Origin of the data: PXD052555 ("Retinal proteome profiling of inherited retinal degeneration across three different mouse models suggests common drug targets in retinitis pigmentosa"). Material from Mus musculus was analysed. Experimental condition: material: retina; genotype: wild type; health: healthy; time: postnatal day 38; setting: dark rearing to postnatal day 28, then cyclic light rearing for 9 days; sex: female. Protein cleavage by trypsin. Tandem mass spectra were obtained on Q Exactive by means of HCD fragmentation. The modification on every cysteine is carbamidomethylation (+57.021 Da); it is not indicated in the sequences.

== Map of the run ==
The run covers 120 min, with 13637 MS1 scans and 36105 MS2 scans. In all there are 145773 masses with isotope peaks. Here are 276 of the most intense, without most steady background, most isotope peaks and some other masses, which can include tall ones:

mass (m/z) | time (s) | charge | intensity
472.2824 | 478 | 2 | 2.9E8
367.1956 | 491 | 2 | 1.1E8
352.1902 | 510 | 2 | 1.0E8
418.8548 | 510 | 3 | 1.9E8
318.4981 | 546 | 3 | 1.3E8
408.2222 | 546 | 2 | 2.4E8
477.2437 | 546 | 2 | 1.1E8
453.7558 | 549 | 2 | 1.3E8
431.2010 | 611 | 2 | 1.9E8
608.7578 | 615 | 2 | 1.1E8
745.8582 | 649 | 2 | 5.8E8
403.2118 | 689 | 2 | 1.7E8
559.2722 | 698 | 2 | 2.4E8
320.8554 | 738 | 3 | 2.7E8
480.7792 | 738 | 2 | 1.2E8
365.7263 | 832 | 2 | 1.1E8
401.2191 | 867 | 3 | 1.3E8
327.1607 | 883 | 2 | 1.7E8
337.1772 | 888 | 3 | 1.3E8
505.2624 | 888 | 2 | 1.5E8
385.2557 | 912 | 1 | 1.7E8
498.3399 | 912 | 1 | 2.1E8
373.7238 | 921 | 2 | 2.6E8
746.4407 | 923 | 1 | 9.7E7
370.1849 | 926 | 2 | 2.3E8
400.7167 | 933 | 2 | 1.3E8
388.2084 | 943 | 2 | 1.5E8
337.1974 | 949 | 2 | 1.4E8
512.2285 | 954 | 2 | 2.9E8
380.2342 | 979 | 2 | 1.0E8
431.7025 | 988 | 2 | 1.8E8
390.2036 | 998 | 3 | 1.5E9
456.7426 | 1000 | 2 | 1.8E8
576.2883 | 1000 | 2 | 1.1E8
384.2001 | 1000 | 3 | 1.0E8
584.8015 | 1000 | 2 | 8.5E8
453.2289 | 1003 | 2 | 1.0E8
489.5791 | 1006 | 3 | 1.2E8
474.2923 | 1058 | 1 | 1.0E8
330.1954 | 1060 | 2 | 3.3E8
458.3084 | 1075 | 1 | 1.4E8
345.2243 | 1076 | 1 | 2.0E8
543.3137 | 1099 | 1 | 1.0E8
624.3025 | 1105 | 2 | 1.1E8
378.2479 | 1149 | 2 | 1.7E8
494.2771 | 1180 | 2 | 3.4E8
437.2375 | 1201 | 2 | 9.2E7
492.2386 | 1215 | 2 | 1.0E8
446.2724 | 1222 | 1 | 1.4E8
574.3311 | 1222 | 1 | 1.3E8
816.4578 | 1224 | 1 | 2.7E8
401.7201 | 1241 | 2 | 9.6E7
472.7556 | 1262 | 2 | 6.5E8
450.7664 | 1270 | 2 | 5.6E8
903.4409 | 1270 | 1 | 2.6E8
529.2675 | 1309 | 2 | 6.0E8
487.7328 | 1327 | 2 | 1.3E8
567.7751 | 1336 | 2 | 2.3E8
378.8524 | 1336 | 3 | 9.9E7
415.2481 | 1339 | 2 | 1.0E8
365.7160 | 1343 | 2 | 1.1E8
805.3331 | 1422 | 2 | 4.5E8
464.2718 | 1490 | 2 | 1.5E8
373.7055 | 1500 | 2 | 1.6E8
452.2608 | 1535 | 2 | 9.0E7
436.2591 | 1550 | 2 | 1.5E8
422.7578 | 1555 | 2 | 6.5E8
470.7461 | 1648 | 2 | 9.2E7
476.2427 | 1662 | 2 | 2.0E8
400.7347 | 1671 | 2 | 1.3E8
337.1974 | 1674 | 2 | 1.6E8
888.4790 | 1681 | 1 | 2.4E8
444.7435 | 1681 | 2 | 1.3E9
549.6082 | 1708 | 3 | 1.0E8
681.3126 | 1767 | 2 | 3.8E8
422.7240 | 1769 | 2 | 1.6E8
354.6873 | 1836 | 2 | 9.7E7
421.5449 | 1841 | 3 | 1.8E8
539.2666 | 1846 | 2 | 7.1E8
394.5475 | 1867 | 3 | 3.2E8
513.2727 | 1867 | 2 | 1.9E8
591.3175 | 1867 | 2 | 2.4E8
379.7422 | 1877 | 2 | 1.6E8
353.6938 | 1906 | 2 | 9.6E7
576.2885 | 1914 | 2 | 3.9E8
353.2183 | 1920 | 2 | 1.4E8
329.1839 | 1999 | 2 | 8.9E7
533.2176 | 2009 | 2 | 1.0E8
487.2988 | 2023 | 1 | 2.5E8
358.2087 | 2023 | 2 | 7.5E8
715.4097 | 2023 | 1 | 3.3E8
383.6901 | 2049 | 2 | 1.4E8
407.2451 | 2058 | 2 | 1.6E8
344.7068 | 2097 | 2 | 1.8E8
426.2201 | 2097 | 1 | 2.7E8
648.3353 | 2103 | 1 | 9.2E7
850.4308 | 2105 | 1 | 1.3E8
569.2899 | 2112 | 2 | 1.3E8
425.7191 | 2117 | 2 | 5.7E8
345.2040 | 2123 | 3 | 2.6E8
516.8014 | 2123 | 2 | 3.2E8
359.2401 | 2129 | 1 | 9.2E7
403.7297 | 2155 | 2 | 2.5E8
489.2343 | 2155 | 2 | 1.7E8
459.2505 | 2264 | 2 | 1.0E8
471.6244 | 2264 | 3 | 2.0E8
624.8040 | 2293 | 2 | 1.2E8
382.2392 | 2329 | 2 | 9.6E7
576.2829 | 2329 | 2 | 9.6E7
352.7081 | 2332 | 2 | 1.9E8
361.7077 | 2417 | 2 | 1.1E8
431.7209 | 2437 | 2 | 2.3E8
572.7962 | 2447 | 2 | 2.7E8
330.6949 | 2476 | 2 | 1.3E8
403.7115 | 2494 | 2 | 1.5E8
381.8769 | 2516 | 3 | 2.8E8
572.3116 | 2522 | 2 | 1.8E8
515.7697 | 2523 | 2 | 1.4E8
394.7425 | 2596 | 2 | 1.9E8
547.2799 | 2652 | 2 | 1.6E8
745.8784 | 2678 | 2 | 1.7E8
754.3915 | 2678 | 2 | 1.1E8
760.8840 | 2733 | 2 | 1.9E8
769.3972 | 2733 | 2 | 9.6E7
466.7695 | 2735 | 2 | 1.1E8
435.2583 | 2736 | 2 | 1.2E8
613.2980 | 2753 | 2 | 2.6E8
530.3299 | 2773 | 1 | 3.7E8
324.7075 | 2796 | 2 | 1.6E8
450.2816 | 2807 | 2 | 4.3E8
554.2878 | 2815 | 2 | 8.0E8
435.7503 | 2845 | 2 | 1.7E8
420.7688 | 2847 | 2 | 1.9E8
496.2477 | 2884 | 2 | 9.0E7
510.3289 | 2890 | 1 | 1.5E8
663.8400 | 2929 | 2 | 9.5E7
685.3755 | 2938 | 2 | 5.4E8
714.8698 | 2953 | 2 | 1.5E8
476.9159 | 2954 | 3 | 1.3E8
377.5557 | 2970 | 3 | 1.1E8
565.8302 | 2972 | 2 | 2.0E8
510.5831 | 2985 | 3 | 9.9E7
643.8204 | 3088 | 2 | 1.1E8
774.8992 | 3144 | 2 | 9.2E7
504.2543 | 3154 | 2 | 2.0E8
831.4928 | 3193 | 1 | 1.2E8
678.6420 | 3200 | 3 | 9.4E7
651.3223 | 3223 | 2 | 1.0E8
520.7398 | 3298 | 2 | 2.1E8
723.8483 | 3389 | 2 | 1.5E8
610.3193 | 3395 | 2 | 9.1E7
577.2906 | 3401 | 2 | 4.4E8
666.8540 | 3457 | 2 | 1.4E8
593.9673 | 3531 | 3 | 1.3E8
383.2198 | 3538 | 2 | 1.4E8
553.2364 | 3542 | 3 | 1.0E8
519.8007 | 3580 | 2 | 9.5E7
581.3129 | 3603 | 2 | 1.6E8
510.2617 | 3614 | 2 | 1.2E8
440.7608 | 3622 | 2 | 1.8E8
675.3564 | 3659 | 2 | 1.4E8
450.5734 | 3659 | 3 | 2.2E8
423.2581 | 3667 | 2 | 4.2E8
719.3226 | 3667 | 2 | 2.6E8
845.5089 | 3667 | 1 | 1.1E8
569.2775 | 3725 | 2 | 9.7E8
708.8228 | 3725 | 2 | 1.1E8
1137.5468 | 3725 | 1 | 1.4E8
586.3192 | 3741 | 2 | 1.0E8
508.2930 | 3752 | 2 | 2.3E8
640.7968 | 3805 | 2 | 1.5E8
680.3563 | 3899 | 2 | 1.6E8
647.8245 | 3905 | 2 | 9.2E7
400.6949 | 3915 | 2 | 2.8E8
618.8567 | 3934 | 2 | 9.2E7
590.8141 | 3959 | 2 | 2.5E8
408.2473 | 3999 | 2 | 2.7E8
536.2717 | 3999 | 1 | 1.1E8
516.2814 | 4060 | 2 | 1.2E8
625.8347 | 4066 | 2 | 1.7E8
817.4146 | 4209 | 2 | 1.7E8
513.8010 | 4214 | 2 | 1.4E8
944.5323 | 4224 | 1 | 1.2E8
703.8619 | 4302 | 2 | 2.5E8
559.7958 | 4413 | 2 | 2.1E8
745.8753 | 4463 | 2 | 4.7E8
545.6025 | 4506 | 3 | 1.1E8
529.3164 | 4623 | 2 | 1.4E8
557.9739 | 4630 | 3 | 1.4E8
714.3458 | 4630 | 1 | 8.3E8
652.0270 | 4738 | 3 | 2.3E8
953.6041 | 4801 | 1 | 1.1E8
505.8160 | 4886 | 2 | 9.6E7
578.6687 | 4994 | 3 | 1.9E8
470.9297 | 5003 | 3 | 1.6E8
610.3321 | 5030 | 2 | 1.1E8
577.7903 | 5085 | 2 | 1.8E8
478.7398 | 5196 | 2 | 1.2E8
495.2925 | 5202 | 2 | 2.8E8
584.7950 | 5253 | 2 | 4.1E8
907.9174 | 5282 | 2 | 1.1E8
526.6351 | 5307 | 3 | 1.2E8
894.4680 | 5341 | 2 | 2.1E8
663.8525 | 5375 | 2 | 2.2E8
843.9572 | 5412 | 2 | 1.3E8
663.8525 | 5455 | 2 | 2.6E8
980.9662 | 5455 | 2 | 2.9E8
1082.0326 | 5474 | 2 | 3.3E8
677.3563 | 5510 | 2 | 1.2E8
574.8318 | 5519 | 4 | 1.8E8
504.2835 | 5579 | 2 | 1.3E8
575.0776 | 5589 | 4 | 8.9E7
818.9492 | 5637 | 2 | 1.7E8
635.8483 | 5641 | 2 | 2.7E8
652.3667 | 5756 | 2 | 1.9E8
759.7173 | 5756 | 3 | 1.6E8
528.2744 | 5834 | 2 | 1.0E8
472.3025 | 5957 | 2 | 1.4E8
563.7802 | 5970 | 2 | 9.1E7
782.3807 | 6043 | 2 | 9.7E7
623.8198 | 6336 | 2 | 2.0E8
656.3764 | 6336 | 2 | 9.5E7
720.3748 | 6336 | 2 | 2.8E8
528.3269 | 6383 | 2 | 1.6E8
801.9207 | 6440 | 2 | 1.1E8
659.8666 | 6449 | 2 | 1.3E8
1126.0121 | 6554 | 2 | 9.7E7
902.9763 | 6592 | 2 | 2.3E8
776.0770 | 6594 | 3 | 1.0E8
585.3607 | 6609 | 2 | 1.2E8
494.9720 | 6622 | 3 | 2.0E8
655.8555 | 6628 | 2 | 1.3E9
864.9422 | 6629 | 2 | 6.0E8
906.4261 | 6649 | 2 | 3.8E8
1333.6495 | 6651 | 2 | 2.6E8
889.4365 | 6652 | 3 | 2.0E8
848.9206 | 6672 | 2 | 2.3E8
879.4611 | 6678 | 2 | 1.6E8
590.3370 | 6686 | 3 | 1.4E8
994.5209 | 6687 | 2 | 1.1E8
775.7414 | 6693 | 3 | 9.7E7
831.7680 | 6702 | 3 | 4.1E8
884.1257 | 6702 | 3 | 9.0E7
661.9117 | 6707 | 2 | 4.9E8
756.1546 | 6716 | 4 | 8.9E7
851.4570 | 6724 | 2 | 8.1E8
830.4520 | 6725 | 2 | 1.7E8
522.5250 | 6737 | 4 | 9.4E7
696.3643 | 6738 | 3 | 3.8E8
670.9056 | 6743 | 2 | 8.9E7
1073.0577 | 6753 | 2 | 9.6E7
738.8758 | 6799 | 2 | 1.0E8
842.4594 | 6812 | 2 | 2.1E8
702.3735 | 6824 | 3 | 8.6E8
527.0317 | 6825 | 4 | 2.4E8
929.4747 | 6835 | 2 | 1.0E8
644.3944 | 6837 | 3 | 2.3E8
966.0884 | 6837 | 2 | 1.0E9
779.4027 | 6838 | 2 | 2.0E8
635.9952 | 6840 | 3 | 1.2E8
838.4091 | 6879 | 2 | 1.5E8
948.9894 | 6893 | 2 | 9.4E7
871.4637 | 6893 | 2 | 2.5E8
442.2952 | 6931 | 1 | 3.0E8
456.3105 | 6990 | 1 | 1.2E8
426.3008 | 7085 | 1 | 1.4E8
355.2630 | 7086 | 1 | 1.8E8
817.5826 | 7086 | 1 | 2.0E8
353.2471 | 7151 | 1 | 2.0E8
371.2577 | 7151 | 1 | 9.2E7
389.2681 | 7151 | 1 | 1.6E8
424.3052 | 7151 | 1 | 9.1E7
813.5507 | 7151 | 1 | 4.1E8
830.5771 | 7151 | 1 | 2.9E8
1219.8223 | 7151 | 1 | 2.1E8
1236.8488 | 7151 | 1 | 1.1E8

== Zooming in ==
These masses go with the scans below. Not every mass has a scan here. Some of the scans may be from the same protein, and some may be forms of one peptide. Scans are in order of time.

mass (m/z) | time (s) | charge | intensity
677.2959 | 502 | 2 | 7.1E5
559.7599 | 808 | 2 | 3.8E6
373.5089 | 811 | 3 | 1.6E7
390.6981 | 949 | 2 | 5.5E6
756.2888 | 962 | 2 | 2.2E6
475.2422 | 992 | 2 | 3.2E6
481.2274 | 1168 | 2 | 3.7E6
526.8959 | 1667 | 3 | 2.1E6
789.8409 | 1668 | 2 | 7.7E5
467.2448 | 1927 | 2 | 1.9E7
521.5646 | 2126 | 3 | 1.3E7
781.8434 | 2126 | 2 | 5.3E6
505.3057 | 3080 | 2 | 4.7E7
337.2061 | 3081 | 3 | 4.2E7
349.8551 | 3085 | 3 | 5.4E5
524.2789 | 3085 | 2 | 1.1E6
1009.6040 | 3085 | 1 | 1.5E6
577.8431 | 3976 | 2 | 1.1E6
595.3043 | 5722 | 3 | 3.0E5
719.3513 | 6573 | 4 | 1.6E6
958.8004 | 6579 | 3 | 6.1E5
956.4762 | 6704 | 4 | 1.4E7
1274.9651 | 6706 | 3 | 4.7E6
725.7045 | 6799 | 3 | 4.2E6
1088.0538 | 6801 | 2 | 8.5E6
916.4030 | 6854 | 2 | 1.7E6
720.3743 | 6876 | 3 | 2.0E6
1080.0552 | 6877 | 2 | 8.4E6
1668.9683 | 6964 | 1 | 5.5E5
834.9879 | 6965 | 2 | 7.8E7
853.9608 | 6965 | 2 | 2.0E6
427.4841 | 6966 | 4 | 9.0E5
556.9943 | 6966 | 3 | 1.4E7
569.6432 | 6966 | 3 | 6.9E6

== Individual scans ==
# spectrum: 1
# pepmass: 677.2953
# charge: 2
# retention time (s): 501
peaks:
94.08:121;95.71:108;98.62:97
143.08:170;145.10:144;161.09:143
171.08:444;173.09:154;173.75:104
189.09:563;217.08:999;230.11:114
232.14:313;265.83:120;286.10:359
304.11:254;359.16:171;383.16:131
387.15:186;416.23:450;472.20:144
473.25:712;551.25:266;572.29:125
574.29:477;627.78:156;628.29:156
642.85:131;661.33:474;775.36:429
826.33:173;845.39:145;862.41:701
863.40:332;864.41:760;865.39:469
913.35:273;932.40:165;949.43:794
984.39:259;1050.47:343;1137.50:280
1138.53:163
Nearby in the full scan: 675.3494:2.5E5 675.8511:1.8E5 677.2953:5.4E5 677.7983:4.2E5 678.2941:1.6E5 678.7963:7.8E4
ID: TDSTSSNSTGPSGR (99%)
Fragment ions: [(189.09, "a2"), (217.08, "b2"), (232.14, "y2"), (286.10, "b3-H2O"), (304.11, "b3"), (387.15, "b4-H2O"), (416.23, "y4"), (473.25, "y5"), (574.29, "y6"), (661.33, "y7"), (775.36, "y8"), (862.41, "y9"), (932.40, "y10-NH3"), (949.43, "y10"), (1050.47, "y11"), (1137.50, "y12")]

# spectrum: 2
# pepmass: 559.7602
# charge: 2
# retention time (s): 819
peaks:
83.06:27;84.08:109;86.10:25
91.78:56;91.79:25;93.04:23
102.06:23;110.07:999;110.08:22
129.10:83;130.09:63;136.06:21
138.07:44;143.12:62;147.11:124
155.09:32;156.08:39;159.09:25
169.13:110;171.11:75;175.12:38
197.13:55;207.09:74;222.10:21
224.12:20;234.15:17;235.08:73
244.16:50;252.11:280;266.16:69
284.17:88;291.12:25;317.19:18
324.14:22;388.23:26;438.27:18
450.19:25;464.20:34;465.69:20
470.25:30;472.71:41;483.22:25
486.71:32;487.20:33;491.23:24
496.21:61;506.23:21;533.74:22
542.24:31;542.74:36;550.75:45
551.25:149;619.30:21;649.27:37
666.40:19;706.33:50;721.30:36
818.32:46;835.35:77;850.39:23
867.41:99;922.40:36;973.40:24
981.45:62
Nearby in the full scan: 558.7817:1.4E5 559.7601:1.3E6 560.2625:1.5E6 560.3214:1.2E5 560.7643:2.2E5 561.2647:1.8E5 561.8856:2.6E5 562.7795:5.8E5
ID: HNGPENWHK (99%)
Fragment ions: [(84.08, "immonium K-NH3"), (102.06, "immonium E"), (110.07, "immonium H"), (129.10, "y1-H2O"), (130.09, "y1-NH3"), (147.11, "y1"), (159.09, "immonium W"), (224.12, "a2"), (235.08, "b2-NH3"), (252.11, "b2"), (266.16, "y2-H2O"), (284.17, "y2"), (291.12, "b3-H2O"), (324.14, "int(WH)"), (470.25, "y3"), (486.71, "b8^2"), (491.23, "y8^2"), (550.75, "p-H2O^2"), (551.25, "p-NH3^2"), (649.27, "b6"), (818.32, "b7-NH3"), (835.35, "b7"), (850.39, "y7-NH3"), (867.41, "y7"), (981.45, "y8")]

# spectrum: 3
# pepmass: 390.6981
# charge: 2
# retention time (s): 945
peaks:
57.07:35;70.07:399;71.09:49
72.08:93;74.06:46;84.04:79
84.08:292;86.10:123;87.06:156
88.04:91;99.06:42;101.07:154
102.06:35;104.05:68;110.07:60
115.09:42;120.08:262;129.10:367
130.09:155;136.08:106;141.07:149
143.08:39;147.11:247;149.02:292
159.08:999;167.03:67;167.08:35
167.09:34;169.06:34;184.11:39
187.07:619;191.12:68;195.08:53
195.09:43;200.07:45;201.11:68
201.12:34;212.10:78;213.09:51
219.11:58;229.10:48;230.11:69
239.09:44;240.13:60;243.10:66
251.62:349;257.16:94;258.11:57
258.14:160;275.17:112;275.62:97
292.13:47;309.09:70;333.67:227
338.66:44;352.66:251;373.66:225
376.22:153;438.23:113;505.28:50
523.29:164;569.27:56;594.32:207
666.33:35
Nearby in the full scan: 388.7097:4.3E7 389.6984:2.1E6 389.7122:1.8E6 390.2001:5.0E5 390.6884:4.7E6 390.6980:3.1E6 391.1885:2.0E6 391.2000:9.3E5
ID: DAAFTQK (99%)
Fragment ions: [(74.06, "immonium T"), (84.04, "immonium Q-NH3"), (84.08, "immonium K-NH3"), (88.04, "a1"), (101.07, "immonium Q"), (120.08, "immonium F"), (129.10, "y1-H2O"), (130.09, "y1-NH3"), (147.11, "y1"), (159.08, "a2"), (169.06, "b2-H2O"), (187.07, "b2"), (230.11, "a3"), (257.16, "y2-H2O"), (258.11, "b3"), (258.14, "y2-NH3"), (275.17, "y2"), (376.22, "y3"), (505.28, "y4-H2O"), (523.29, "y4"), (594.32, "y5")]

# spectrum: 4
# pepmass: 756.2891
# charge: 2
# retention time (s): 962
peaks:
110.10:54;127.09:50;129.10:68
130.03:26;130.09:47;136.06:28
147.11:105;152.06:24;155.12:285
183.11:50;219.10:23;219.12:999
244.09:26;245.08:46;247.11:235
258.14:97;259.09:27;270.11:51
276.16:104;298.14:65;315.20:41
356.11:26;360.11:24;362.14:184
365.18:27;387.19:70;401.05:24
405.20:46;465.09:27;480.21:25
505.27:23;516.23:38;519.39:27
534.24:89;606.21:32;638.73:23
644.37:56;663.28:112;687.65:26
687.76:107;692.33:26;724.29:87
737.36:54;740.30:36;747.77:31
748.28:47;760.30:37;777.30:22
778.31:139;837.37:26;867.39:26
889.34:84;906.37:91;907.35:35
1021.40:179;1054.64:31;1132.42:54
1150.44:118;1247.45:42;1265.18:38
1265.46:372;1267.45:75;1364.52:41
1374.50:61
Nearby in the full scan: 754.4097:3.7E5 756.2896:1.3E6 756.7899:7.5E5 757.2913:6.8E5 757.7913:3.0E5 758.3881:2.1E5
ID: M(ox)VDEDQDEEEEK (99%)
Fragment ions: [(129.10, "y1-H2O"), (130.09, "y1-NH3"), (147.11, "y1"), (183.11, "b2-CH4SO"), (219.12, "a2"), (244.09, "int(DQ)"), (245.08, "int(DE)"), (247.11, "b2"), (258.14, "y2-H2O"), (259.09, "int(EE)"), (276.16, "y2"), (298.14, "b3-CH4SO"), (360.11, "int(DED)"), (362.14, "b3"), (387.19, "y3-H2O"), (405.20, "y3"), (516.23, "y4-H2O"), (534.24, "y4"), (606.21, "b5"), (663.28, "y5"), (724.29, "p-CH4SO^2"), (747.77, "p-NH3^2"), (748.28, "p-NH3^2 iso1"), (760.30, "y6-H2O"), (778.31, "y6"), (889.34, "y7-NH3"), (906.37, "y7"), (1021.40, "y8"), (1132.42, "y9-H2O"), (1150.44, "y9"), (1247.45, "y10-H2O"), (1265.46, "y10")]

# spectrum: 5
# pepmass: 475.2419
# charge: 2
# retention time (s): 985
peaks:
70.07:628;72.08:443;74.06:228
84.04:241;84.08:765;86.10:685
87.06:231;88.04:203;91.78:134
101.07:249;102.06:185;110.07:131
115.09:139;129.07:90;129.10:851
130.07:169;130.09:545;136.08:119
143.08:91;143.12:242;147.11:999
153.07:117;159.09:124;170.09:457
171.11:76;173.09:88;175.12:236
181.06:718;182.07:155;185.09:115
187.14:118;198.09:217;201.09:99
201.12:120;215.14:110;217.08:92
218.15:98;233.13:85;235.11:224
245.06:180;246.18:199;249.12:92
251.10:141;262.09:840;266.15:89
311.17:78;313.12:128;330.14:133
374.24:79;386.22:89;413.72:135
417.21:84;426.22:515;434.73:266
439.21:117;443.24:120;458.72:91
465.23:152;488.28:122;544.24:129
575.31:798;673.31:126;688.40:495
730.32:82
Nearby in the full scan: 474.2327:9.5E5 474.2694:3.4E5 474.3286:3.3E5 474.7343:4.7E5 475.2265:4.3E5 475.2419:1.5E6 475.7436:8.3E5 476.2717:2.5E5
ID: NM(ox)ISNQVK (99%)
Fragment ions: [(72.08, "immonium V"), (84.04, "immonium Q-NH3"), (84.08, "immonium K-NH3"), (86.10, "immonium L/I"), (87.06, "a1"), (101.07, "immonium Q"), (129.10, "y1-H2O"), (130.09, "y1-NH3"), (147.11, "y1"), (198.09, "b2-CH4SO"), (245.06, "b2-NH3"), (246.18, "y2"), (262.09, "b2"), (311.17, "b3-CH4SO"), (330.14, "int(SNQ)"), (374.24, "y3"), (488.28, "y4"), (575.31, "y5"), (688.40, "y6")]

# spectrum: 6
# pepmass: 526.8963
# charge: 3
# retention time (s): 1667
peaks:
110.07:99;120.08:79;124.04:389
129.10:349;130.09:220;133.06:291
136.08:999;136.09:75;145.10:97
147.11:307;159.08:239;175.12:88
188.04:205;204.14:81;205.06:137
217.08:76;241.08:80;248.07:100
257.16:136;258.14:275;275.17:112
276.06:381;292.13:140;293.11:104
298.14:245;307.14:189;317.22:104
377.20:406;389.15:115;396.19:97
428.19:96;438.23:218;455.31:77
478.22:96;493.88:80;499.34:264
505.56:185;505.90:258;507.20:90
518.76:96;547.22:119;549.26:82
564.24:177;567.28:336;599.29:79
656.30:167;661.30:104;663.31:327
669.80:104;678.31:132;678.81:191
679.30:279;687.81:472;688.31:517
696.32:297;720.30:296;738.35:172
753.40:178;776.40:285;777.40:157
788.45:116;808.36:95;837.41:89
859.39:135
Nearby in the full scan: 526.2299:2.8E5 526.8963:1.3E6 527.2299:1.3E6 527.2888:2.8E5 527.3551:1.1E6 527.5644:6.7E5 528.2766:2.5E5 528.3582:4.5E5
ID: GM(ox)TREEYEEYQK (99%)
Fragment ions: [(129.10, "y1-H2O"), (130.09, "y1-NH3"), (136.08, "immonium Y"), (147.11, "y1"), (205.06, "b2"), (257.16, "y2-H2O"), (258.14, "y2-NH3"), (275.17, "y2"), (438.23, "y3"), (505.56, "p-CH4SO^3"), (505.90, "p-CH4SO^3 iso1"), (549.26, "y4-H2O"), (567.28, "y4"), (656.30, "b6-CH4SO"), (678.31, "y5-H2O"), (678.81, "y10-H2O^2"), (687.81, "y10^2"), (688.31, "y10^2 iso1"), (696.32, "y5"), (720.30, "b6"), (859.39, "y6")]

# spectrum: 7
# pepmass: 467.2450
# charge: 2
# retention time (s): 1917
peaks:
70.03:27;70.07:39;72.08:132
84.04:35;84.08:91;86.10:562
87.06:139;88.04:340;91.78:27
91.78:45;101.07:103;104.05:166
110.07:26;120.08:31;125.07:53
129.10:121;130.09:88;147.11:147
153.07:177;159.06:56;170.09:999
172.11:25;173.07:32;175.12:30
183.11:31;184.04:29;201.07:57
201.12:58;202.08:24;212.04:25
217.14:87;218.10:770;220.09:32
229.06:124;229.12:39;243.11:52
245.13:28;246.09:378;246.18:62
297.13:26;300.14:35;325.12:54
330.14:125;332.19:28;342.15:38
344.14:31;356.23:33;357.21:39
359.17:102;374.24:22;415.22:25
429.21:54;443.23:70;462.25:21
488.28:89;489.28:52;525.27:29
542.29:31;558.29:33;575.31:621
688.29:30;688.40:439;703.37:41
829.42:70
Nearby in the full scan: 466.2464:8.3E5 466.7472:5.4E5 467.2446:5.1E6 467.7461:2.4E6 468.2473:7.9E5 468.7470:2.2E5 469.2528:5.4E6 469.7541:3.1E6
Against scan 5, this peptide measures about 15.99 Da lighter. The peaks in common include that scan's y1, y2, y3, y4, y5 and y6. Shifted by that mass: that scan's b2 to 246.09.
ID: NMISNQVK (99%)
Fragment ions: [(72.08, "immonium V"), (84.04, "immonium Q-NH3"), (84.08, "immonium K-NH3"), (86.10, "immonium L/I"), (87.06, "a1"), (101.07, "immonium Q"), (104.05, "immonium M"), (129.10, "y1-H2O"), (130.09, "y1-NH3"), (147.11, "y1"), (183.11, "int(IS-H2O)"), (201.12, "int(IS)"), (202.08, "int(SN)"), (217.14, "int(MI-CO)"), (218.10, "a2"), (229.06, "b2-NH3"), (243.11, "int(NQ)"), (245.13, "int(MI)"), (246.09, "b2"), (246.18, "y2"), (330.14, "int(SNQ)"), (342.15, "b3-NH3"), (356.23, "y3-H2O"), (357.21, "y3-NH3"), (359.17, "b3"), (374.24, "y3"), (429.21, "int(SNQV)"), (443.23, "int(ISNQ)"), (488.28, "y4"), (558.29, "y5-NH3"), (575.31, "y5"), (688.40, "y6")]

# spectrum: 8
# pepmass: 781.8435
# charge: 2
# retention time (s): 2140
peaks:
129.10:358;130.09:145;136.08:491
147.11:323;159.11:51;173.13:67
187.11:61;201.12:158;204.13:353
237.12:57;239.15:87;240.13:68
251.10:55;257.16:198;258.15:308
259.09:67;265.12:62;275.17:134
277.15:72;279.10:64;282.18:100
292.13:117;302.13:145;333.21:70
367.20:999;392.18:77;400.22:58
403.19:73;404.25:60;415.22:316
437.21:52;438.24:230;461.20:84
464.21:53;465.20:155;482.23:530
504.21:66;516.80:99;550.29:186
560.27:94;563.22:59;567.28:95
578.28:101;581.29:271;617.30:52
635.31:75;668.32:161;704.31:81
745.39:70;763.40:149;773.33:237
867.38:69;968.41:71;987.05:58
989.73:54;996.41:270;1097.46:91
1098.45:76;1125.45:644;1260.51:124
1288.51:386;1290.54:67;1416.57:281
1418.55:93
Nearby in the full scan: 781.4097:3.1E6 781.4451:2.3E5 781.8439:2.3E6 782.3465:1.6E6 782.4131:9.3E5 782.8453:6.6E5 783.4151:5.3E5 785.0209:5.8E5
Compared with scan 6, this peptide measures about 15.99 Da lighter. Shared peaks include scan 6's y1, y2, y3 and y4. Shifted by that mass: that scan's b6 to 704.31.
ID: GMTREEYEEYQK (99%)
Fragment ions: [(129.10, "y1-H2O"), (130.09, "y1-NH3"), (136.08, "immonium Y"), (147.11, "y1"), (257.16, "y2-H2O"), (258.15, "y2-NH3"), (275.17, "y2"), (438.24, "y3"), (563.22, "b9^2"), (567.28, "y4"), (704.31, "b6"), (773.33, "p-NH3^2"), (867.38, "b7"), (968.41, "a8"), (996.41, "b8"), (1097.46, "a9"), (1125.45, "b9"), (1260.51, "a10"), (1288.51, "b10"), (1416.57, "b11")]

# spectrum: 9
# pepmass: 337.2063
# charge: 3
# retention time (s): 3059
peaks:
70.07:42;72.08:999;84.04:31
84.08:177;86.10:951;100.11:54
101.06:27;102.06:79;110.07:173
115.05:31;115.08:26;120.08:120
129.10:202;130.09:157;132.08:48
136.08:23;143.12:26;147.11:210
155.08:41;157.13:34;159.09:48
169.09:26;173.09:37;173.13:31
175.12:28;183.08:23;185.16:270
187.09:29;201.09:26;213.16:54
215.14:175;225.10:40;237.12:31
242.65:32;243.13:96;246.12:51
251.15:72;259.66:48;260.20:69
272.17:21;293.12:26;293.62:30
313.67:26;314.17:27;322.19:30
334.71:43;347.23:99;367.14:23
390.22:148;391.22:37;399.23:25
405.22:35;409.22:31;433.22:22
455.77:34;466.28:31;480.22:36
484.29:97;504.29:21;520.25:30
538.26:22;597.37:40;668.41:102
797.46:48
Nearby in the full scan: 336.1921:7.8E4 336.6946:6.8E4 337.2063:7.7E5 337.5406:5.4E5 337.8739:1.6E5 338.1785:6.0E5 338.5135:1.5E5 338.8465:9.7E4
ID: VLEALHSIK (99%)
Fragment ions: [(72.08, "immonium V"), (84.04, "immonium E-H2O"), (84.08, "immonium K-NH3"), (86.10, "immonium L/I"), (102.06, "immonium E"), (110.07, "immonium H"), (129.10, "y1-H2O"), (130.09, "y1-NH3"), (147.11, "y1"), (173.09, "int(EA-CO)"), (183.08, "int(EA-H2O)"), (185.16, "a2"), (201.09, "int(EA)"), (213.16, "b2"), (215.14, "int(LE-CO)"), (225.10, "int(HS)"), (242.65, "y4^2"), (243.13, "int(LE)"), (251.15, "int(LH)"), (260.20, "y2"), (314.17, "int(LEA)"), (322.19, "int(ALH)"), (334.71, "y6^2"), (347.23, "y3"), (390.22, "y7-H2O^2"), (399.23, "y7^2"), (409.22, "int(ALHS)"), (455.77, "y8^2"), (466.28, "y4-H2O"), (484.29, "y4"), (597.37, "y5"), (668.41, "y6"), (797.46, "y7")]

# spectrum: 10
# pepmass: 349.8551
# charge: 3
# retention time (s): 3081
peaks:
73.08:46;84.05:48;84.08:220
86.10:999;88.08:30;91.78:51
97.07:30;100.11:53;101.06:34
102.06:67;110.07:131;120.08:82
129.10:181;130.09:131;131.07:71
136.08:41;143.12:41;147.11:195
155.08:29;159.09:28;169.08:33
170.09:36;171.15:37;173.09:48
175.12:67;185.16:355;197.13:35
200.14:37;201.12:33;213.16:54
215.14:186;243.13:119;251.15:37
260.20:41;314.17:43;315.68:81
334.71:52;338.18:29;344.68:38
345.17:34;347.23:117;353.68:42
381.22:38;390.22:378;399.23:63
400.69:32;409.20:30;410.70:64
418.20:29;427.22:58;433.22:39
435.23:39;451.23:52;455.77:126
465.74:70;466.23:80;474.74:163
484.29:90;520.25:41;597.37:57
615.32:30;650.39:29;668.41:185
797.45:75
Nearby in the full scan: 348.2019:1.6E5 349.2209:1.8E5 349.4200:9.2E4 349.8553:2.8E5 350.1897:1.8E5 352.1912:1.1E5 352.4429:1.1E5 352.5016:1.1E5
Compared with scan 9, the neutral mass is about 37.95 Da heavier. Recurring here: scan 9's b2, y1, y2, y3, y4, y5, y6 and y6^2. Moved by the same mass, divided by the ion's charge: that scan's y7^2 to 418.20, y8^2 to 474.74.
ID: VLEALHSIK, carrying a calcium ion in place of two protons (+37.947 Da) at an undetermined site (90%)
Fragment ions: [(84.08, "immonium K-NH3"), (86.10, "immonium L/I"), (110.07, "immonium H"), (129.10, "y1-H2O"), (130.09, "y1-NH3"), (147.11, "y1"), (185.16, "a2"), (201.12, "int(SI)"), (213.16, "b2"), (251.15, "int(LH)"), (260.20, "y2"), (334.71, "y6^2"), (338.18, "int(LHS)"), (347.23, "y3"), (409.20, "y7-H2O^2"), (418.20, "y7^2"), (451.23, "b8^2"), (465.74, "y8-H2O^2"), (466.23, "y8-NH3^2"), (474.74, "y8^2"), (484.29, "y4"), (597.37, "y5"), (650.39, "y6-H2O"), (668.41, "y6")]

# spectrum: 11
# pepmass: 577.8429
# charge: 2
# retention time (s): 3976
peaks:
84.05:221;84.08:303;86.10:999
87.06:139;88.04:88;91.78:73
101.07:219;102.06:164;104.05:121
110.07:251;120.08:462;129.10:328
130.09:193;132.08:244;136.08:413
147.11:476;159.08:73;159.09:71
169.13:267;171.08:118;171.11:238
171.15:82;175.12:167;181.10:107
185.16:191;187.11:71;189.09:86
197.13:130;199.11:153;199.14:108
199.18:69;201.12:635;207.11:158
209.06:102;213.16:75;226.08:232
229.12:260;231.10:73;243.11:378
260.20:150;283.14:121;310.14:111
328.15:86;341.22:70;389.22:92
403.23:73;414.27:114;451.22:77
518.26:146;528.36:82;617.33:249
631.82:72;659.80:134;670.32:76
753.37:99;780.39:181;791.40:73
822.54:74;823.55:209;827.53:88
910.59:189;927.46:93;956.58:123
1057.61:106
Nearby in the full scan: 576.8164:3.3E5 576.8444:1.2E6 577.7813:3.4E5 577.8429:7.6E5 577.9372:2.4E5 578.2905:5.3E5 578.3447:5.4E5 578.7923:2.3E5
ID: PTEVNQILIK (99%)
Fragment ions: [(84.05, "immonium E-H2O"), (84.08, "immonium K-NH3"), (86.10, "immonium L/I"), (87.06, "immonium N"), (101.07, "immonium Q"), (102.06, "immonium E"), (129.10, "y1-H2O"), (130.09, "y1-NH3"), (147.11, "y1"), (171.11, "a2"), (181.10, "b2-H2O"), (199.11, "b2"), (260.20, "y2"), (310.14, "b3-H2O"), (328.15, "b3"), (414.27, "y7^2"), (827.53, "y7"), (956.58, "y8"), (1057.61, "y9")]

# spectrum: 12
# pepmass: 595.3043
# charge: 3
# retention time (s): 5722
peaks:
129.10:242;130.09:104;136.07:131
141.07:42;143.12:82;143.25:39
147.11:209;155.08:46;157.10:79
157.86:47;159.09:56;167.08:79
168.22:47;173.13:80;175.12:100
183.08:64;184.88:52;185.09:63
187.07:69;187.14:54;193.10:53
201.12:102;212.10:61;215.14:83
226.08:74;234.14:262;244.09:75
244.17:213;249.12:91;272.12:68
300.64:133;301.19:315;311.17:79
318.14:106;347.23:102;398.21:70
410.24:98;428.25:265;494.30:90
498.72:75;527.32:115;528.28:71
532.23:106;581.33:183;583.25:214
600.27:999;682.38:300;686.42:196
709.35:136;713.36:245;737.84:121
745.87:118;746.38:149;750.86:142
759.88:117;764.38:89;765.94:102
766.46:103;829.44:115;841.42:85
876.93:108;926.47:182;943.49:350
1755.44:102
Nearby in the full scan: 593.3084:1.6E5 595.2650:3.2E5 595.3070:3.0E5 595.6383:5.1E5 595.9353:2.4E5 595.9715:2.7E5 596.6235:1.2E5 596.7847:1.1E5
ID: QREADIQNFTSFISK (99%)
Fragment ions: [(129.10, "y1-H2O"), (130.09, "y1-NH3"), (147.11, "y1"), (173.13, "int(IS-CO)"), (187.07, "int(AD)"), (201.12, "int(IS)"), (234.14, "y2"), (249.12, "int(FT)"), (300.64, "b5^2"), (347.23, "y3"), (494.30, "y4"), (581.33, "y5"), (583.25, "b5-NH3"), (600.27, "b5"), (682.38, "y6"), (713.36, "b6"), (829.44, "y7"), (841.42, "b7"), (926.47, "y8-NH3"), (943.49, "y8")]

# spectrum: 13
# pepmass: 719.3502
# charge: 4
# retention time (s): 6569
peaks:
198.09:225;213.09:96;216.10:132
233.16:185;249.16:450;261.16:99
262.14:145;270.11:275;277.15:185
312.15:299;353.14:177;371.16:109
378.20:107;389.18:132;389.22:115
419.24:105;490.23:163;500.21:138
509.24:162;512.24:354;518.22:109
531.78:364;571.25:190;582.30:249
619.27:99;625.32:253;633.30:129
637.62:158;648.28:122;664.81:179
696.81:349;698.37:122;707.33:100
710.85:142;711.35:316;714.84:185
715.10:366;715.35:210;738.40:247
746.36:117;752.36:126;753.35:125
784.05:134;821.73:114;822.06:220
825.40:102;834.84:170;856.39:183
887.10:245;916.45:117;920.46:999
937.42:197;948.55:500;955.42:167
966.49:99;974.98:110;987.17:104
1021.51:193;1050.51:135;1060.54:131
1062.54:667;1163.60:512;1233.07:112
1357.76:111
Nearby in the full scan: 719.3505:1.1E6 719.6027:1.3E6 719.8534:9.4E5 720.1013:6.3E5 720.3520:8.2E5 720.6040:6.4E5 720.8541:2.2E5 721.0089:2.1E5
ID: QSPVDIDTATAQHDPALQPLLISYDK with a potassium ion in place of a proton (+37.956 Da); the site is not settled (40%)
Fragment ions: [(198.09, "b2-H2O"), (216.10, "b2"), (262.14, "y2"), (312.15, "int(PVD)"), (509.24, "b5-H2O"), (512.24, "y4"), (625.32, "y5"), (714.84, "p-H2O^4"), (715.10, "p-NH3^4"), (715.35, "p-NH3^4 iso1"), (738.40, "y6"), (821.73, "y22^3"), (822.06, "y22^3 iso1"), (834.84, "b16-NH3^2"), (856.39, "b8"), (887.10, "y24^3"), (948.55, "y8"), (955.42, "b18-NH3^2"), (1060.54, "y19^2"), (1357.76, "y12")]

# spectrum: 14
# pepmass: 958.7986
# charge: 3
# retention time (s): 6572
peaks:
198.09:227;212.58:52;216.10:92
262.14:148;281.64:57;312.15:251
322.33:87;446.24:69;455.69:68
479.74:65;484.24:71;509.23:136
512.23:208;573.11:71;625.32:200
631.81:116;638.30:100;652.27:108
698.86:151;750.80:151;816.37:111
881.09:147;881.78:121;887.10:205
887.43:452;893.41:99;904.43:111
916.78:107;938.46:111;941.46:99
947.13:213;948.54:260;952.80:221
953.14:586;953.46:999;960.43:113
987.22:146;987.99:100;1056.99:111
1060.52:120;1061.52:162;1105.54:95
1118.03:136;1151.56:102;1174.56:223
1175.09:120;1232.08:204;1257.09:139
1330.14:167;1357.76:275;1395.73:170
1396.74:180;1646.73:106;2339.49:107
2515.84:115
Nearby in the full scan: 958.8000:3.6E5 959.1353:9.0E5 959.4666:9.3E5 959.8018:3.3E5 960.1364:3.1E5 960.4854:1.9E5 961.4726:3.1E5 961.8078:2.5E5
ID: QSPVDIDTATAQHDPALQPLLISYDK with a calcium ion in place of two protons (+37.947 Da); the site is not settled (40%)
Fragment ions: [(198.09, "b2-H2O"), (216.10, "b2"), (262.14, "y2"), (312.15, "int(PVD)"), (509.23, "b5-H2O"), (512.23, "y4"), (625.32, "y5"), (750.80, "b14-NH3^2"), (887.10, "y24^3"), (887.43, "y24^3 iso1"), (948.54, "y8"), (952.80, "p-H2O^3"), (953.14, "p-NH3^3"), (1060.52, "y19^2"), (1118.03, "y20^2"), (1174.56, "y21^2"), (1232.08, "y22^2"), (1330.14, "y24^2"), (1357.76, "y12")]

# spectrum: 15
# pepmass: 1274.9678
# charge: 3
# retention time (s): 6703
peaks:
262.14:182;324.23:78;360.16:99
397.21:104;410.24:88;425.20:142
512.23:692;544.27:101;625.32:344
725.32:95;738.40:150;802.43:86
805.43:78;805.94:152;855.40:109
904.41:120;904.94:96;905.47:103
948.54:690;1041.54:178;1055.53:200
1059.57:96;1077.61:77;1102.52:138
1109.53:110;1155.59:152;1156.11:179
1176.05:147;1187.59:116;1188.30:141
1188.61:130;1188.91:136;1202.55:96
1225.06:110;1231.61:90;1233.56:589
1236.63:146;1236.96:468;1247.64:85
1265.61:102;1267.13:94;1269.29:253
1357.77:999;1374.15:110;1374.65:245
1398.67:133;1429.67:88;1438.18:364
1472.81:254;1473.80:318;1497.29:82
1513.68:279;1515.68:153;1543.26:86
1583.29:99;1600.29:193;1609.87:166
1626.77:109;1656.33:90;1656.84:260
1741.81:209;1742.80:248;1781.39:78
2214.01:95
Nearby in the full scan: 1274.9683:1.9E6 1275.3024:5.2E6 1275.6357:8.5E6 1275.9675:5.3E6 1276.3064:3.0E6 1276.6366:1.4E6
ID: DFPIANGDRQ(deam)SPVDIDTATAQHDPALQPLLISYDK (60%); alternatively DFPIAN(deam)GDRQSPVDIDTATAQHDPALQPLLISYDK (35%)
Fragment ions, assuming the first: [(262.14, "y2"), (324.23, "int(PLL)"), (360.16, "b3"), (397.21, "int(DPAL)"), (410.24, "int(PALQ)"), (425.20, "y3"), (512.23, "y4"), (544.27, "b5"), (625.32, "y5"), (738.40, "y6"), (805.43, "y14^2"), (948.54, "y8"), (1041.54, "y19^2"), (1059.57, "y9-NH3"), (1155.59, "y21^2"), (1176.05, "b22^2"), (1187.59, "y33^3"), (1202.55, "b11"), (1225.06, "b23-NH3^2"), (1233.56, "b23^2"), (1236.63, "y34^3"), (1236.96, "y34^3 iso1"), (1269.29, "p-NH3^3"), (1357.77, "y12"), (1374.15, "b26^2"), (1374.65, "b26^2 iso1"), (1398.67, "b13"), (1429.67, "b27-NH3^2"), (1438.18, "b27^2"), (1472.81, "y13"), (1473.80, "y13 iso1"), (1497.29, "y27^2"), (1513.68, "b14"), (1543.26, "b29^2"), (1583.29, "y29^2"), (1609.87, "y14"), (1626.77, "b15"), (1656.33, "b31^2"), (1656.84, "b31^2 iso1"), (1741.81, "b16"), (1781.39, "b33^2"), (2214.01, "b21")]

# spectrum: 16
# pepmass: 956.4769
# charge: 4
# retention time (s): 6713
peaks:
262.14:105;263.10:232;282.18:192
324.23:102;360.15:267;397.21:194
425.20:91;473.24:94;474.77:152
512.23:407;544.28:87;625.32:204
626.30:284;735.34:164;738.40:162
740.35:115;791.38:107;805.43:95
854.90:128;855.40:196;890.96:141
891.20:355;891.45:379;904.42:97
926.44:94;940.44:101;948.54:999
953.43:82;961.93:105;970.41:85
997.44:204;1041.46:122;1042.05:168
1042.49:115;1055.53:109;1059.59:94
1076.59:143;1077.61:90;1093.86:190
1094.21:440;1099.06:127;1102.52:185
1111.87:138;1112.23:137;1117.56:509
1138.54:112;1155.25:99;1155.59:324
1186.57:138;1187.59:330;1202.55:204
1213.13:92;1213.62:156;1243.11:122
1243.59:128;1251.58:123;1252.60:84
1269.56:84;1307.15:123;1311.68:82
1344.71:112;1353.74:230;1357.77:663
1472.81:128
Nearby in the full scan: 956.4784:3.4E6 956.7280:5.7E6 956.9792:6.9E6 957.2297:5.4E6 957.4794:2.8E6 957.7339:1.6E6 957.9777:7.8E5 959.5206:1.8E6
ID: DFPIAN(deam)GDRQSPVDIDTATAQHDPALQPLLISYDK (85%)
Fragment ions: [(262.14, "y2"), (263.10, "b2"), (282.18, "int(PIA)"), (324.23, "int(PLL)"), (360.15, "b3"), (397.21, "int(PIAN(deam))"), (425.20, "y3"), (473.24, "b4"), (474.77, "y8^2"), (512.23, "y4"), (544.28, "b5"), (625.32, "y5"), (738.40, "y6"), (805.43, "y14^2"), (890.96, "y33^4"), (891.20, "y33^4 iso1"), (891.45, "y33^4 iso2"), (948.54, "y8"), (970.41, "b9-NH3"), (1055.53, "y29^3"), (1059.59, "y9-NH3"), (1076.59, "y9"), (1093.86, "y30^3"), (1099.06, "y20^2"), (1117.56, "y31^3"), (1155.25, "y32^3"), (1155.59, "y21^2"), (1187.59, "y33^3"), (1202.55, "b11"), (1213.13, "y22^2"), (1357.77, "y12"), (1472.81, "y13")]

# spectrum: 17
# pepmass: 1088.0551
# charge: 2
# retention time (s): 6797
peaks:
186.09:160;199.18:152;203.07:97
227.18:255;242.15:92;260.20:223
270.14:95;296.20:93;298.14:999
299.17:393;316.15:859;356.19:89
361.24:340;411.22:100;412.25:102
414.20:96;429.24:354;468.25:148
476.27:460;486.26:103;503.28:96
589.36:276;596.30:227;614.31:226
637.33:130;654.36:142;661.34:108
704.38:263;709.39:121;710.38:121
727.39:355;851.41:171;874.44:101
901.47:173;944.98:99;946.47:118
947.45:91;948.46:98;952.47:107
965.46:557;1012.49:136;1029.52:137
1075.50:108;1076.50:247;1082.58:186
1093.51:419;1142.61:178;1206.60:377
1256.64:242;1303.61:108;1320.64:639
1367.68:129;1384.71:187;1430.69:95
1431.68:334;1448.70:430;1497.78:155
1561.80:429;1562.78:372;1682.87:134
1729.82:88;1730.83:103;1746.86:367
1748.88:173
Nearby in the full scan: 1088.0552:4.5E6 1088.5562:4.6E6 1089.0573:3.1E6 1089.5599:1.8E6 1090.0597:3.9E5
ID: DSILGQLQNLQNM(ox)DLDTIK (99%)
Fragment ions: [(186.09, "int(GQ)"), (199.18, "int(IL-CO)"), (203.07, "b2"), (227.18, "int(IL)"), (242.15, "int(QL)"), (260.20, "y2"), (298.14, "b3-H2O"), (299.17, "int(LGQ)"), (316.15, "b3"), (356.19, "int(LQN)"), (361.24, "y3"), (411.22, "b4-H2O"), (412.25, "int(ILGQ)"), (429.24, "b4"), (468.25, "b5-H2O"), (476.27, "y4"), (486.26, "b5"), (589.36, "y5"), (596.30, "b6-H2O"), (614.31, "b6"), (704.38, "y6"), (709.39, "b7-H2O"), (710.38, "b7-NH3"), (727.39, "b7"), (851.41, "y7"), (901.47, "y8-CH4SO"), (947.45, "y8-H2O"), (948.46, "y8-H2O iso1"), (952.47, "b9-NH3"), (965.46, "y8"), (1029.52, "y9-CH4SO"), (1075.50, "y9-H2O"), (1076.50, "y9-NH3"), (1082.58, "b10"), (1093.51, "y9"), (1142.61, "y10-CH4SO"), (1206.60, "y10"), (1256.64, "y11-CH4SO"), (1303.61, "y11-NH3"), (1320.64, "y11"), (1384.71, "y12-CH4SO"), (1430.69, "y12-H2O"), (1431.68, "y12-NH3"), (1448.70, "y12"), (1497.78, "y13-CH4SO"), (1561.80, "y13"), (1682.87, "y15-CH4SO"), (1729.82, "y15-NH3"), (1730.83, "y15-NH3 iso1"), (1746.86, "y15")]

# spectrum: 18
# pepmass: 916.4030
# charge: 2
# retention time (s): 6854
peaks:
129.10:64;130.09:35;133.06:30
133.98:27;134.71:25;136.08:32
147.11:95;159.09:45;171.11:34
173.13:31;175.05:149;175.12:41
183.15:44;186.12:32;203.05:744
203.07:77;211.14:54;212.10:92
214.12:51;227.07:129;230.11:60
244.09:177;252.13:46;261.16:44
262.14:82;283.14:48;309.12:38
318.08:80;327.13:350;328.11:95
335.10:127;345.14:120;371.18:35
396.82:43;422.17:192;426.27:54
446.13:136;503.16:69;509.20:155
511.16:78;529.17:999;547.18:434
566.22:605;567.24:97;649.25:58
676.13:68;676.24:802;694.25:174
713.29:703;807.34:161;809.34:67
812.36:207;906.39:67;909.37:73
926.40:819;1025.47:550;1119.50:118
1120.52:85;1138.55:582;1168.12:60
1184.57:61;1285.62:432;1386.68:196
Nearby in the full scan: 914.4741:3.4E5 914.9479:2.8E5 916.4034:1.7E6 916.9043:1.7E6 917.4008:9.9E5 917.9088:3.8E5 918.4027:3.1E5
ID: (ac)-CDQTFLVNVFGSCDK (99%)
Fragment ions: [(129.10, "y1-H2O"), (130.09, "y1-NH3"), (147.11, "y1"), (175.05, "a1"), (186.12, "int(VN-CO)"), (203.05, "b1"), (212.10, "int(QT-H2O)"), (214.12, "int(VN)"), (230.11, "int(QT)"), (244.09, "int(DQ)"), (261.16, "int(FL)"), (262.14, "y2"), (318.08, "b2"), (327.13, "int(DQT-H2O)"), (345.14, "int(DQT)"), (422.17, "y3"), (426.27, "int(LVNV)"), (446.13, "b3"), (509.20, "y4"), (529.17, "b4-H2O"), (547.18, "b4"), (566.22, "y5"), (676.24, "b5-H2O"), (694.25, "b5"), (713.29, "y6"), (807.34, "b6"), (812.36, "y7"), (906.39, "b7"), (909.37, "y8-NH3"), (926.40, "y8"), (1025.47, "y9"), (1119.50, "b9"), (1138.55, "y10"), (1285.62, "y11"), (1386.68, "y12")]

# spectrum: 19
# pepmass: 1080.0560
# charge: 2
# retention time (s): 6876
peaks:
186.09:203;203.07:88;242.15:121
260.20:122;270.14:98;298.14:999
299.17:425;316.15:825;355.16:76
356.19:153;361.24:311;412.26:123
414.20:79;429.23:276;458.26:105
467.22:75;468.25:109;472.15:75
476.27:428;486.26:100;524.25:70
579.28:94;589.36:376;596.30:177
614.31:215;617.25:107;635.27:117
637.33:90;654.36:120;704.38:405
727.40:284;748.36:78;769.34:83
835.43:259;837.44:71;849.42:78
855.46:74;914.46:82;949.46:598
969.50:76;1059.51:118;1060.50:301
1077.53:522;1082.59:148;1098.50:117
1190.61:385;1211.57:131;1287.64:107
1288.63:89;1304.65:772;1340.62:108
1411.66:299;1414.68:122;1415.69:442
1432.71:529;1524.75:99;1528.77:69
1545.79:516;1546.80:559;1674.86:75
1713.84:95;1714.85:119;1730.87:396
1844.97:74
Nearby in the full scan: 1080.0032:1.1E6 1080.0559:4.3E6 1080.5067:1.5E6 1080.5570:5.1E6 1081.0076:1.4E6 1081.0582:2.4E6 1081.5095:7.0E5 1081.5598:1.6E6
Relative to scan 17, this peptide measures about 16.00 Da lighter. Recurring here: that scan's b6, b7, b10, y2, y3, y4, y5 and y6. Moved by the same mass: scan 17's y7 to 835.43, y8 to 949.46, y9 to 1077.53, y10 to 1190.61, y11 to 1304.65.
ID: DSILGQLQNLQNMDLDTIK (99%)
Fragment ions: [(186.09, "int(GQ)"), (203.07, "b2"), (242.15, "int(QL)"), (260.20, "y2"), (298.14, "b3-H2O"), (299.17, "int(LGQ)"), (316.15, "b3"), (356.19, "int(LQN)"), (361.24, "y3"), (412.26, "int(ILGQ)"), (429.23, "b4"), (458.26, "y4-H2O"), (468.25, "b5-H2O"), (476.27, "y4"), (486.26, "b5"), (589.36, "y5"), (596.30, "b6-H2O"), (614.31, "b6"), (704.38, "y6"), (727.40, "b7"), (835.43, "y7"), (855.46, "b8"), (949.46, "y8"), (969.50, "b9"), (1059.51, "y9-H2O"), (1060.50, "y9-NH3"), (1077.53, "y9"), (1082.59, "b10"), (1190.61, "y10"), (1304.65, "y11"), (1415.69, "y12-NH3"), (1432.71, "y12"), (1528.77, "y13-NH3"), (1545.79, "y13"), (1546.80, "y13 iso1"), (1713.84, "y15-NH3"), (1714.85, "y15-NH3 iso1"), (1730.87, "y15")]

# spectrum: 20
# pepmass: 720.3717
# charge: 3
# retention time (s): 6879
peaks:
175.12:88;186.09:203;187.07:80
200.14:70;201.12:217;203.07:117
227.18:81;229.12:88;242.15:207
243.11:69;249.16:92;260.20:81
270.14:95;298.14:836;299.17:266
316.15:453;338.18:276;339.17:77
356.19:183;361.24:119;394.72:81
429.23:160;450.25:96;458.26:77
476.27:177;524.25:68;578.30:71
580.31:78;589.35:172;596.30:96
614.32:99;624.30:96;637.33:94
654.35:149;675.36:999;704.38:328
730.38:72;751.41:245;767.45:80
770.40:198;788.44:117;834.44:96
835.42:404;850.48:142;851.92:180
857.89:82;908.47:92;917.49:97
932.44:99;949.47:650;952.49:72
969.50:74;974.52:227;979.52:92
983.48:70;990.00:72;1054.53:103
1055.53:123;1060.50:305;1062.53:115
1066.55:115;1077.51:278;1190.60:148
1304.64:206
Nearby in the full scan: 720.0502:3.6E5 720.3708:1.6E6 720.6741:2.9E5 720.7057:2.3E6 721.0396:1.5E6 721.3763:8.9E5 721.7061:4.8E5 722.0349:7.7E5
Same neutral mass as scan 19, at another charge and at about the same time. The peaks in common include that scan's y4, y5, y6, y7, y8, y9, y10 and y11.
ID: DSILGQLQNLQNMDLDTIK (99%)
Fragment ions: [(186.09, "int(GQ)"), (201.12, "int(SI)"), (203.07, "b2"), (227.18, "int(IL)"), (229.12, "int(DL)"), (242.15, "int(QL)"), (243.11, "int(QN)"), (260.20, "y2"), (298.14, "b3-H2O"), (299.17, "int(LGQ)"), (316.15, "b3"), (356.19, "int(LQN)"), (361.24, "y3"), (429.23, "b4"), (458.26, "y4-H2O"), (476.27, "y4"), (589.35, "y5"), (596.30, "b6-H2O"), (614.32, "b6"), (704.38, "y6"), (835.42, "y7"), (932.44, "y8-NH3"), (949.47, "y8"), (969.50, "b9"), (1060.50, "y9-NH3"), (1077.51, "y9"), (1190.60, "y10"), (1304.64, "y11")]

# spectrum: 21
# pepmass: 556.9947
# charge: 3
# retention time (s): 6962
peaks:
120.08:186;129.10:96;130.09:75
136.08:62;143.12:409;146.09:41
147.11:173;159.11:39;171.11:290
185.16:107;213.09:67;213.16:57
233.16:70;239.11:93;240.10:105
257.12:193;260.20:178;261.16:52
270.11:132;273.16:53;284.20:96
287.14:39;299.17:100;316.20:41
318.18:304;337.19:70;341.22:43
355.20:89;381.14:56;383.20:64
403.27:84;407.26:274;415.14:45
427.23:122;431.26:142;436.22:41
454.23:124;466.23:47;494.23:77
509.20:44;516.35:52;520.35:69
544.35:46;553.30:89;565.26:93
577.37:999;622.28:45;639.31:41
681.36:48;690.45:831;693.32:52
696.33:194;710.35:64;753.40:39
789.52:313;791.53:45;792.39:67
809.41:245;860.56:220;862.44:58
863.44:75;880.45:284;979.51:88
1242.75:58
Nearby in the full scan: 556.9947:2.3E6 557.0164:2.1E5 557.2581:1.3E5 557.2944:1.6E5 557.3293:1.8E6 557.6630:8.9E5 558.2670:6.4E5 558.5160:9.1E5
ID: AVQQPDGLAVLGIFLK (99%)
Fragment ions: [(120.08, "immonium F"), (129.10, "y1-H2O"), (130.09, "y1-NH3"), (143.12, "a2"), (147.11, "y1"), (171.11, "b2"), (185.16, "int(VL-CO)"), (213.09, "int(PD)"), (213.16, "int(VL)"), (233.16, "int(IF-CO)"), (257.12, "int(QQ)"), (260.20, "y2"), (261.16, "int(IF)"), (270.11, "int(PDG)"), (284.20, "int(LAV)"), (299.17, "b3"), (318.18, "int(GIF)"), (341.22, "int(GLAV)"), (383.20, "int(PDGL)"), (407.26, "y3"), (427.23, "b4"), (431.26, "int(LGIF)"), (454.23, "int(PDGLA)"), (520.35, "y4"), (553.30, "int(PDGLAV)"), (577.37, "y5"), (622.28, "b6-NH3"), (639.31, "b6"), (690.45, "y6"), (696.33, "b7"), (789.52, "y7"), (792.39, "b8-NH3"), (809.41, "b8"), (860.56, "y8"), (862.44, "b9-H2O"), (880.45, "b9"), (979.51, "b10"), (1242.75, "y12")]

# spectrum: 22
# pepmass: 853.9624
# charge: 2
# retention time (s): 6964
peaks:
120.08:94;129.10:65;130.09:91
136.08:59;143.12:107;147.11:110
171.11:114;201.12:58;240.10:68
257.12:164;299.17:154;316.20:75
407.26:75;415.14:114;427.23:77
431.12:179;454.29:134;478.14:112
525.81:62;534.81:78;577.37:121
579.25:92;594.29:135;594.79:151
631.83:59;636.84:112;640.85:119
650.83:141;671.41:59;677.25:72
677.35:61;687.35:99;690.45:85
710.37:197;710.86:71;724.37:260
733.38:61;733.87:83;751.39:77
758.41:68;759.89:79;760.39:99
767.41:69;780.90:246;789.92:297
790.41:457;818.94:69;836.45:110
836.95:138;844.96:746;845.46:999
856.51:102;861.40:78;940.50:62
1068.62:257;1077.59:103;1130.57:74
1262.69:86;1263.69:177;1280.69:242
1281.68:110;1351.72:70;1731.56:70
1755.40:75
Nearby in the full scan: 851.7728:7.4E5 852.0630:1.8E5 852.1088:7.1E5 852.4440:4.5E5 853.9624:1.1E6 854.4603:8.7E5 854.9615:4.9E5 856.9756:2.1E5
Relative to scan 21, this peptide measures about 37.95 Da heavier. Recurring here: that scan's b2, b3, b4, y1, y3, y5 and y6. Shifted by that mass: that scan's b6 to 677.25, y12 to 1280.69.
ID: AVQQPDGLAVLGIFLK, carrying a calcium ion in place of two protons (+37.947 Da) at an undetermined site (90%)
Fragment ions: [(120.08, "immonium F"), (129.10, "y1-H2O"), (130.09, "y1-NH3"), (143.12, "a2"), (147.11, "y1"), (171.11, "b2"), (257.12, "int(QQ)"), (299.17, "b3"), (407.26, "y3"), (427.23, "b4"), (577.37, "y5"), (640.85, "y12^2"), (677.25, "b6"), (690.45, "y6"), (760.39, "y14-NH3^2"), (844.96, "p-H2O^2"), (845.46, "p-NH3^2"), (1262.69, "y12-H2O"), (1280.69, "y12")]

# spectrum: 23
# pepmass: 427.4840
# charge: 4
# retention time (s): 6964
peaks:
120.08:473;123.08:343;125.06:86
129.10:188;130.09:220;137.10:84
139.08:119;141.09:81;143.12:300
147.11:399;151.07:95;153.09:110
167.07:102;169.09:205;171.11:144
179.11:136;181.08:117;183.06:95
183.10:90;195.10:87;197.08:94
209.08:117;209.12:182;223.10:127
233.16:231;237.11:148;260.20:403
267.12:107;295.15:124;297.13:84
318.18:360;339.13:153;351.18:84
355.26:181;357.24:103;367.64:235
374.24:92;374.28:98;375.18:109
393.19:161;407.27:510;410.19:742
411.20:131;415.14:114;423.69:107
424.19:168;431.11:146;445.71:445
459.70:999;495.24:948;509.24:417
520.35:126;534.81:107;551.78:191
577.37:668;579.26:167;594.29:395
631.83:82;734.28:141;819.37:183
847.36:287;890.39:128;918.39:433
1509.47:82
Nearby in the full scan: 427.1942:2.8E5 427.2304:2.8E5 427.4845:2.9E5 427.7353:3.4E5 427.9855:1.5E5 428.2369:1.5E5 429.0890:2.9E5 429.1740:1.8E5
The same neutral mass as scan 22, at another charge and at about the same time. Recurring here: scan 22's b2, y1, y3 and y5.
ID: AVQQPDGLAVLGIFLK with a calcium ion in place of two protons (+37.947 Da) (unlocalised) (90%)
Fragment ions: [(120.08, "immonium F"), (129.10, "y1-H2O"), (130.09, "y1-NH3"), (143.12, "a2"), (147.11, "y1"), (171.11, "b2"), (260.20, "y2"), (318.18, "int(GIF)"), (407.27, "y3"), (520.35, "y4"), (577.37, "y5"), (734.28, "b7"), (819.37, "a8"), (847.36, "b8"), (918.39, "b9")]

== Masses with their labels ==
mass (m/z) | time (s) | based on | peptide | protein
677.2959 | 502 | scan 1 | TDSTSSNSTGPSGR | Gprin1
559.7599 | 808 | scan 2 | HNGPENWHK | Ca2
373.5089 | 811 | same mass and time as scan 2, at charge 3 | HNGPENWHK | Ca2
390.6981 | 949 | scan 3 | DAAFTQK | Cplx4
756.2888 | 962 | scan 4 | M(ox)VDEDQDEEEEK | Cplx4
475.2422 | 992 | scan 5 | NM(ox)ISNQVK | Cplx4
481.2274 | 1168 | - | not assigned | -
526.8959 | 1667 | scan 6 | GM(ox)TREEYEEYQK | Cplx4
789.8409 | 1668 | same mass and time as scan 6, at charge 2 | GM(ox)TREEYEEYQK | Cplx4
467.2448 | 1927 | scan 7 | NMISNQVK | Cplx4
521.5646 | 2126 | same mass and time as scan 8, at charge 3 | GMTREEYEEYQK | Cplx4
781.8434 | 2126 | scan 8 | GMTREEYEEYQK | Cplx4
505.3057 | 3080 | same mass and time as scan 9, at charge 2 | VLEALHSIK | Ca2
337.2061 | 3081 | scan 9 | VLEALHSIK | Ca2
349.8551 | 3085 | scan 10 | VLEALHSIK with a calcium ion in place of two protons (+37.947 Da) (unlocalised) | Ca2
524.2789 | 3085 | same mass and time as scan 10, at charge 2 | VLEALHSIK, carrying a calcium ion in place of two protons (+37.947 Da) at an undetermined site | Ca2
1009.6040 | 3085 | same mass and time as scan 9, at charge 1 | VLEALHSIK | Ca2
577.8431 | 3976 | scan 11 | PTEVNQILIK | Ephx2
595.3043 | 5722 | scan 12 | QREADIQNFTSFISK | Eci1
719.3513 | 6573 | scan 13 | QSPVDIDTATAQHDPALQPLLISYDK with a potassium ion in place of a proton (+37.956 Da); the site is not settled (only a guess) | Ca2, if the peptide is right
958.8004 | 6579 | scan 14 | QSPVDIDTATAQHDPALQPLLISYDK with a calcium ion in place of two protons (+37.947 Da) (unlocalised) (only a guess) | Ca2, if the peptide is right
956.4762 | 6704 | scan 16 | DFPIAN(deam)GDRQSPVDIDTATAQHDPALQPLLISYDK | Ca2
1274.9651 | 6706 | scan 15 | DFPIANGDRQ(deam)SPVDIDTATAQHDPALQPLLISYDK (site uncertain) | Ca2
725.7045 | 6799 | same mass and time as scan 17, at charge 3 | DSILGQLQNLQNM(ox)DLDTIK | Cplx4
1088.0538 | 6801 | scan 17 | DSILGQLQNLQNM(ox)DLDTIK | Cplx4
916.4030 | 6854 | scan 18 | (ac)-CDQTFLVNVFGSCDK | Gnb5
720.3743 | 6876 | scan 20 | DSILGQLQNLQNMDLDTIK | Cplx4
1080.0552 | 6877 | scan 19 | DSILGQLQNLQNMDLDTIK | Cplx4
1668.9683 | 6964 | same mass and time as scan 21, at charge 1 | AVQQPDGLAVLGIFLK | Ca2
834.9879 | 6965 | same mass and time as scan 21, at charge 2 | AVQQPDGLAVLGIFLK | Ca2
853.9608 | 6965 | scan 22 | AVQQPDGLAVLGIFLK with a calcium ion in place of two protons (+37.947 Da); the site is not settled | Ca2
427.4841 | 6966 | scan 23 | AVQQPDGLAVLGIFLK with a calcium ion in place of two protons (+37.947 Da); the site is not settled | Ca2
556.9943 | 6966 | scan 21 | AVQQPDGLAVLGIFLK | Ca2
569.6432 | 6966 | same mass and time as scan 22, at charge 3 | AVQQPDGLAVLGIFLK with a calcium ion in place of two protons (+37.947 Da) (unlocalised) | Ca2

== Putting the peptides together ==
- Scans 2, 9, 10, 15, 16, 21, 22 and 23: 4 peptides of Carbonic anhydrase 2 (Ca2, P00920). These scans cover residues 10-53, 133-148 and 159-167 of its 260 residues. Scans 13 and 14 may belong here too.
- Scans 3, 4, 5, 6, 7, 8, 17, 19 and 20: 5 peptides of Complexin-4 (Cplx4, Q80WM3). These scans cover residues 7-14, 39-50, 60-66 and 109-139 of its 160 residues.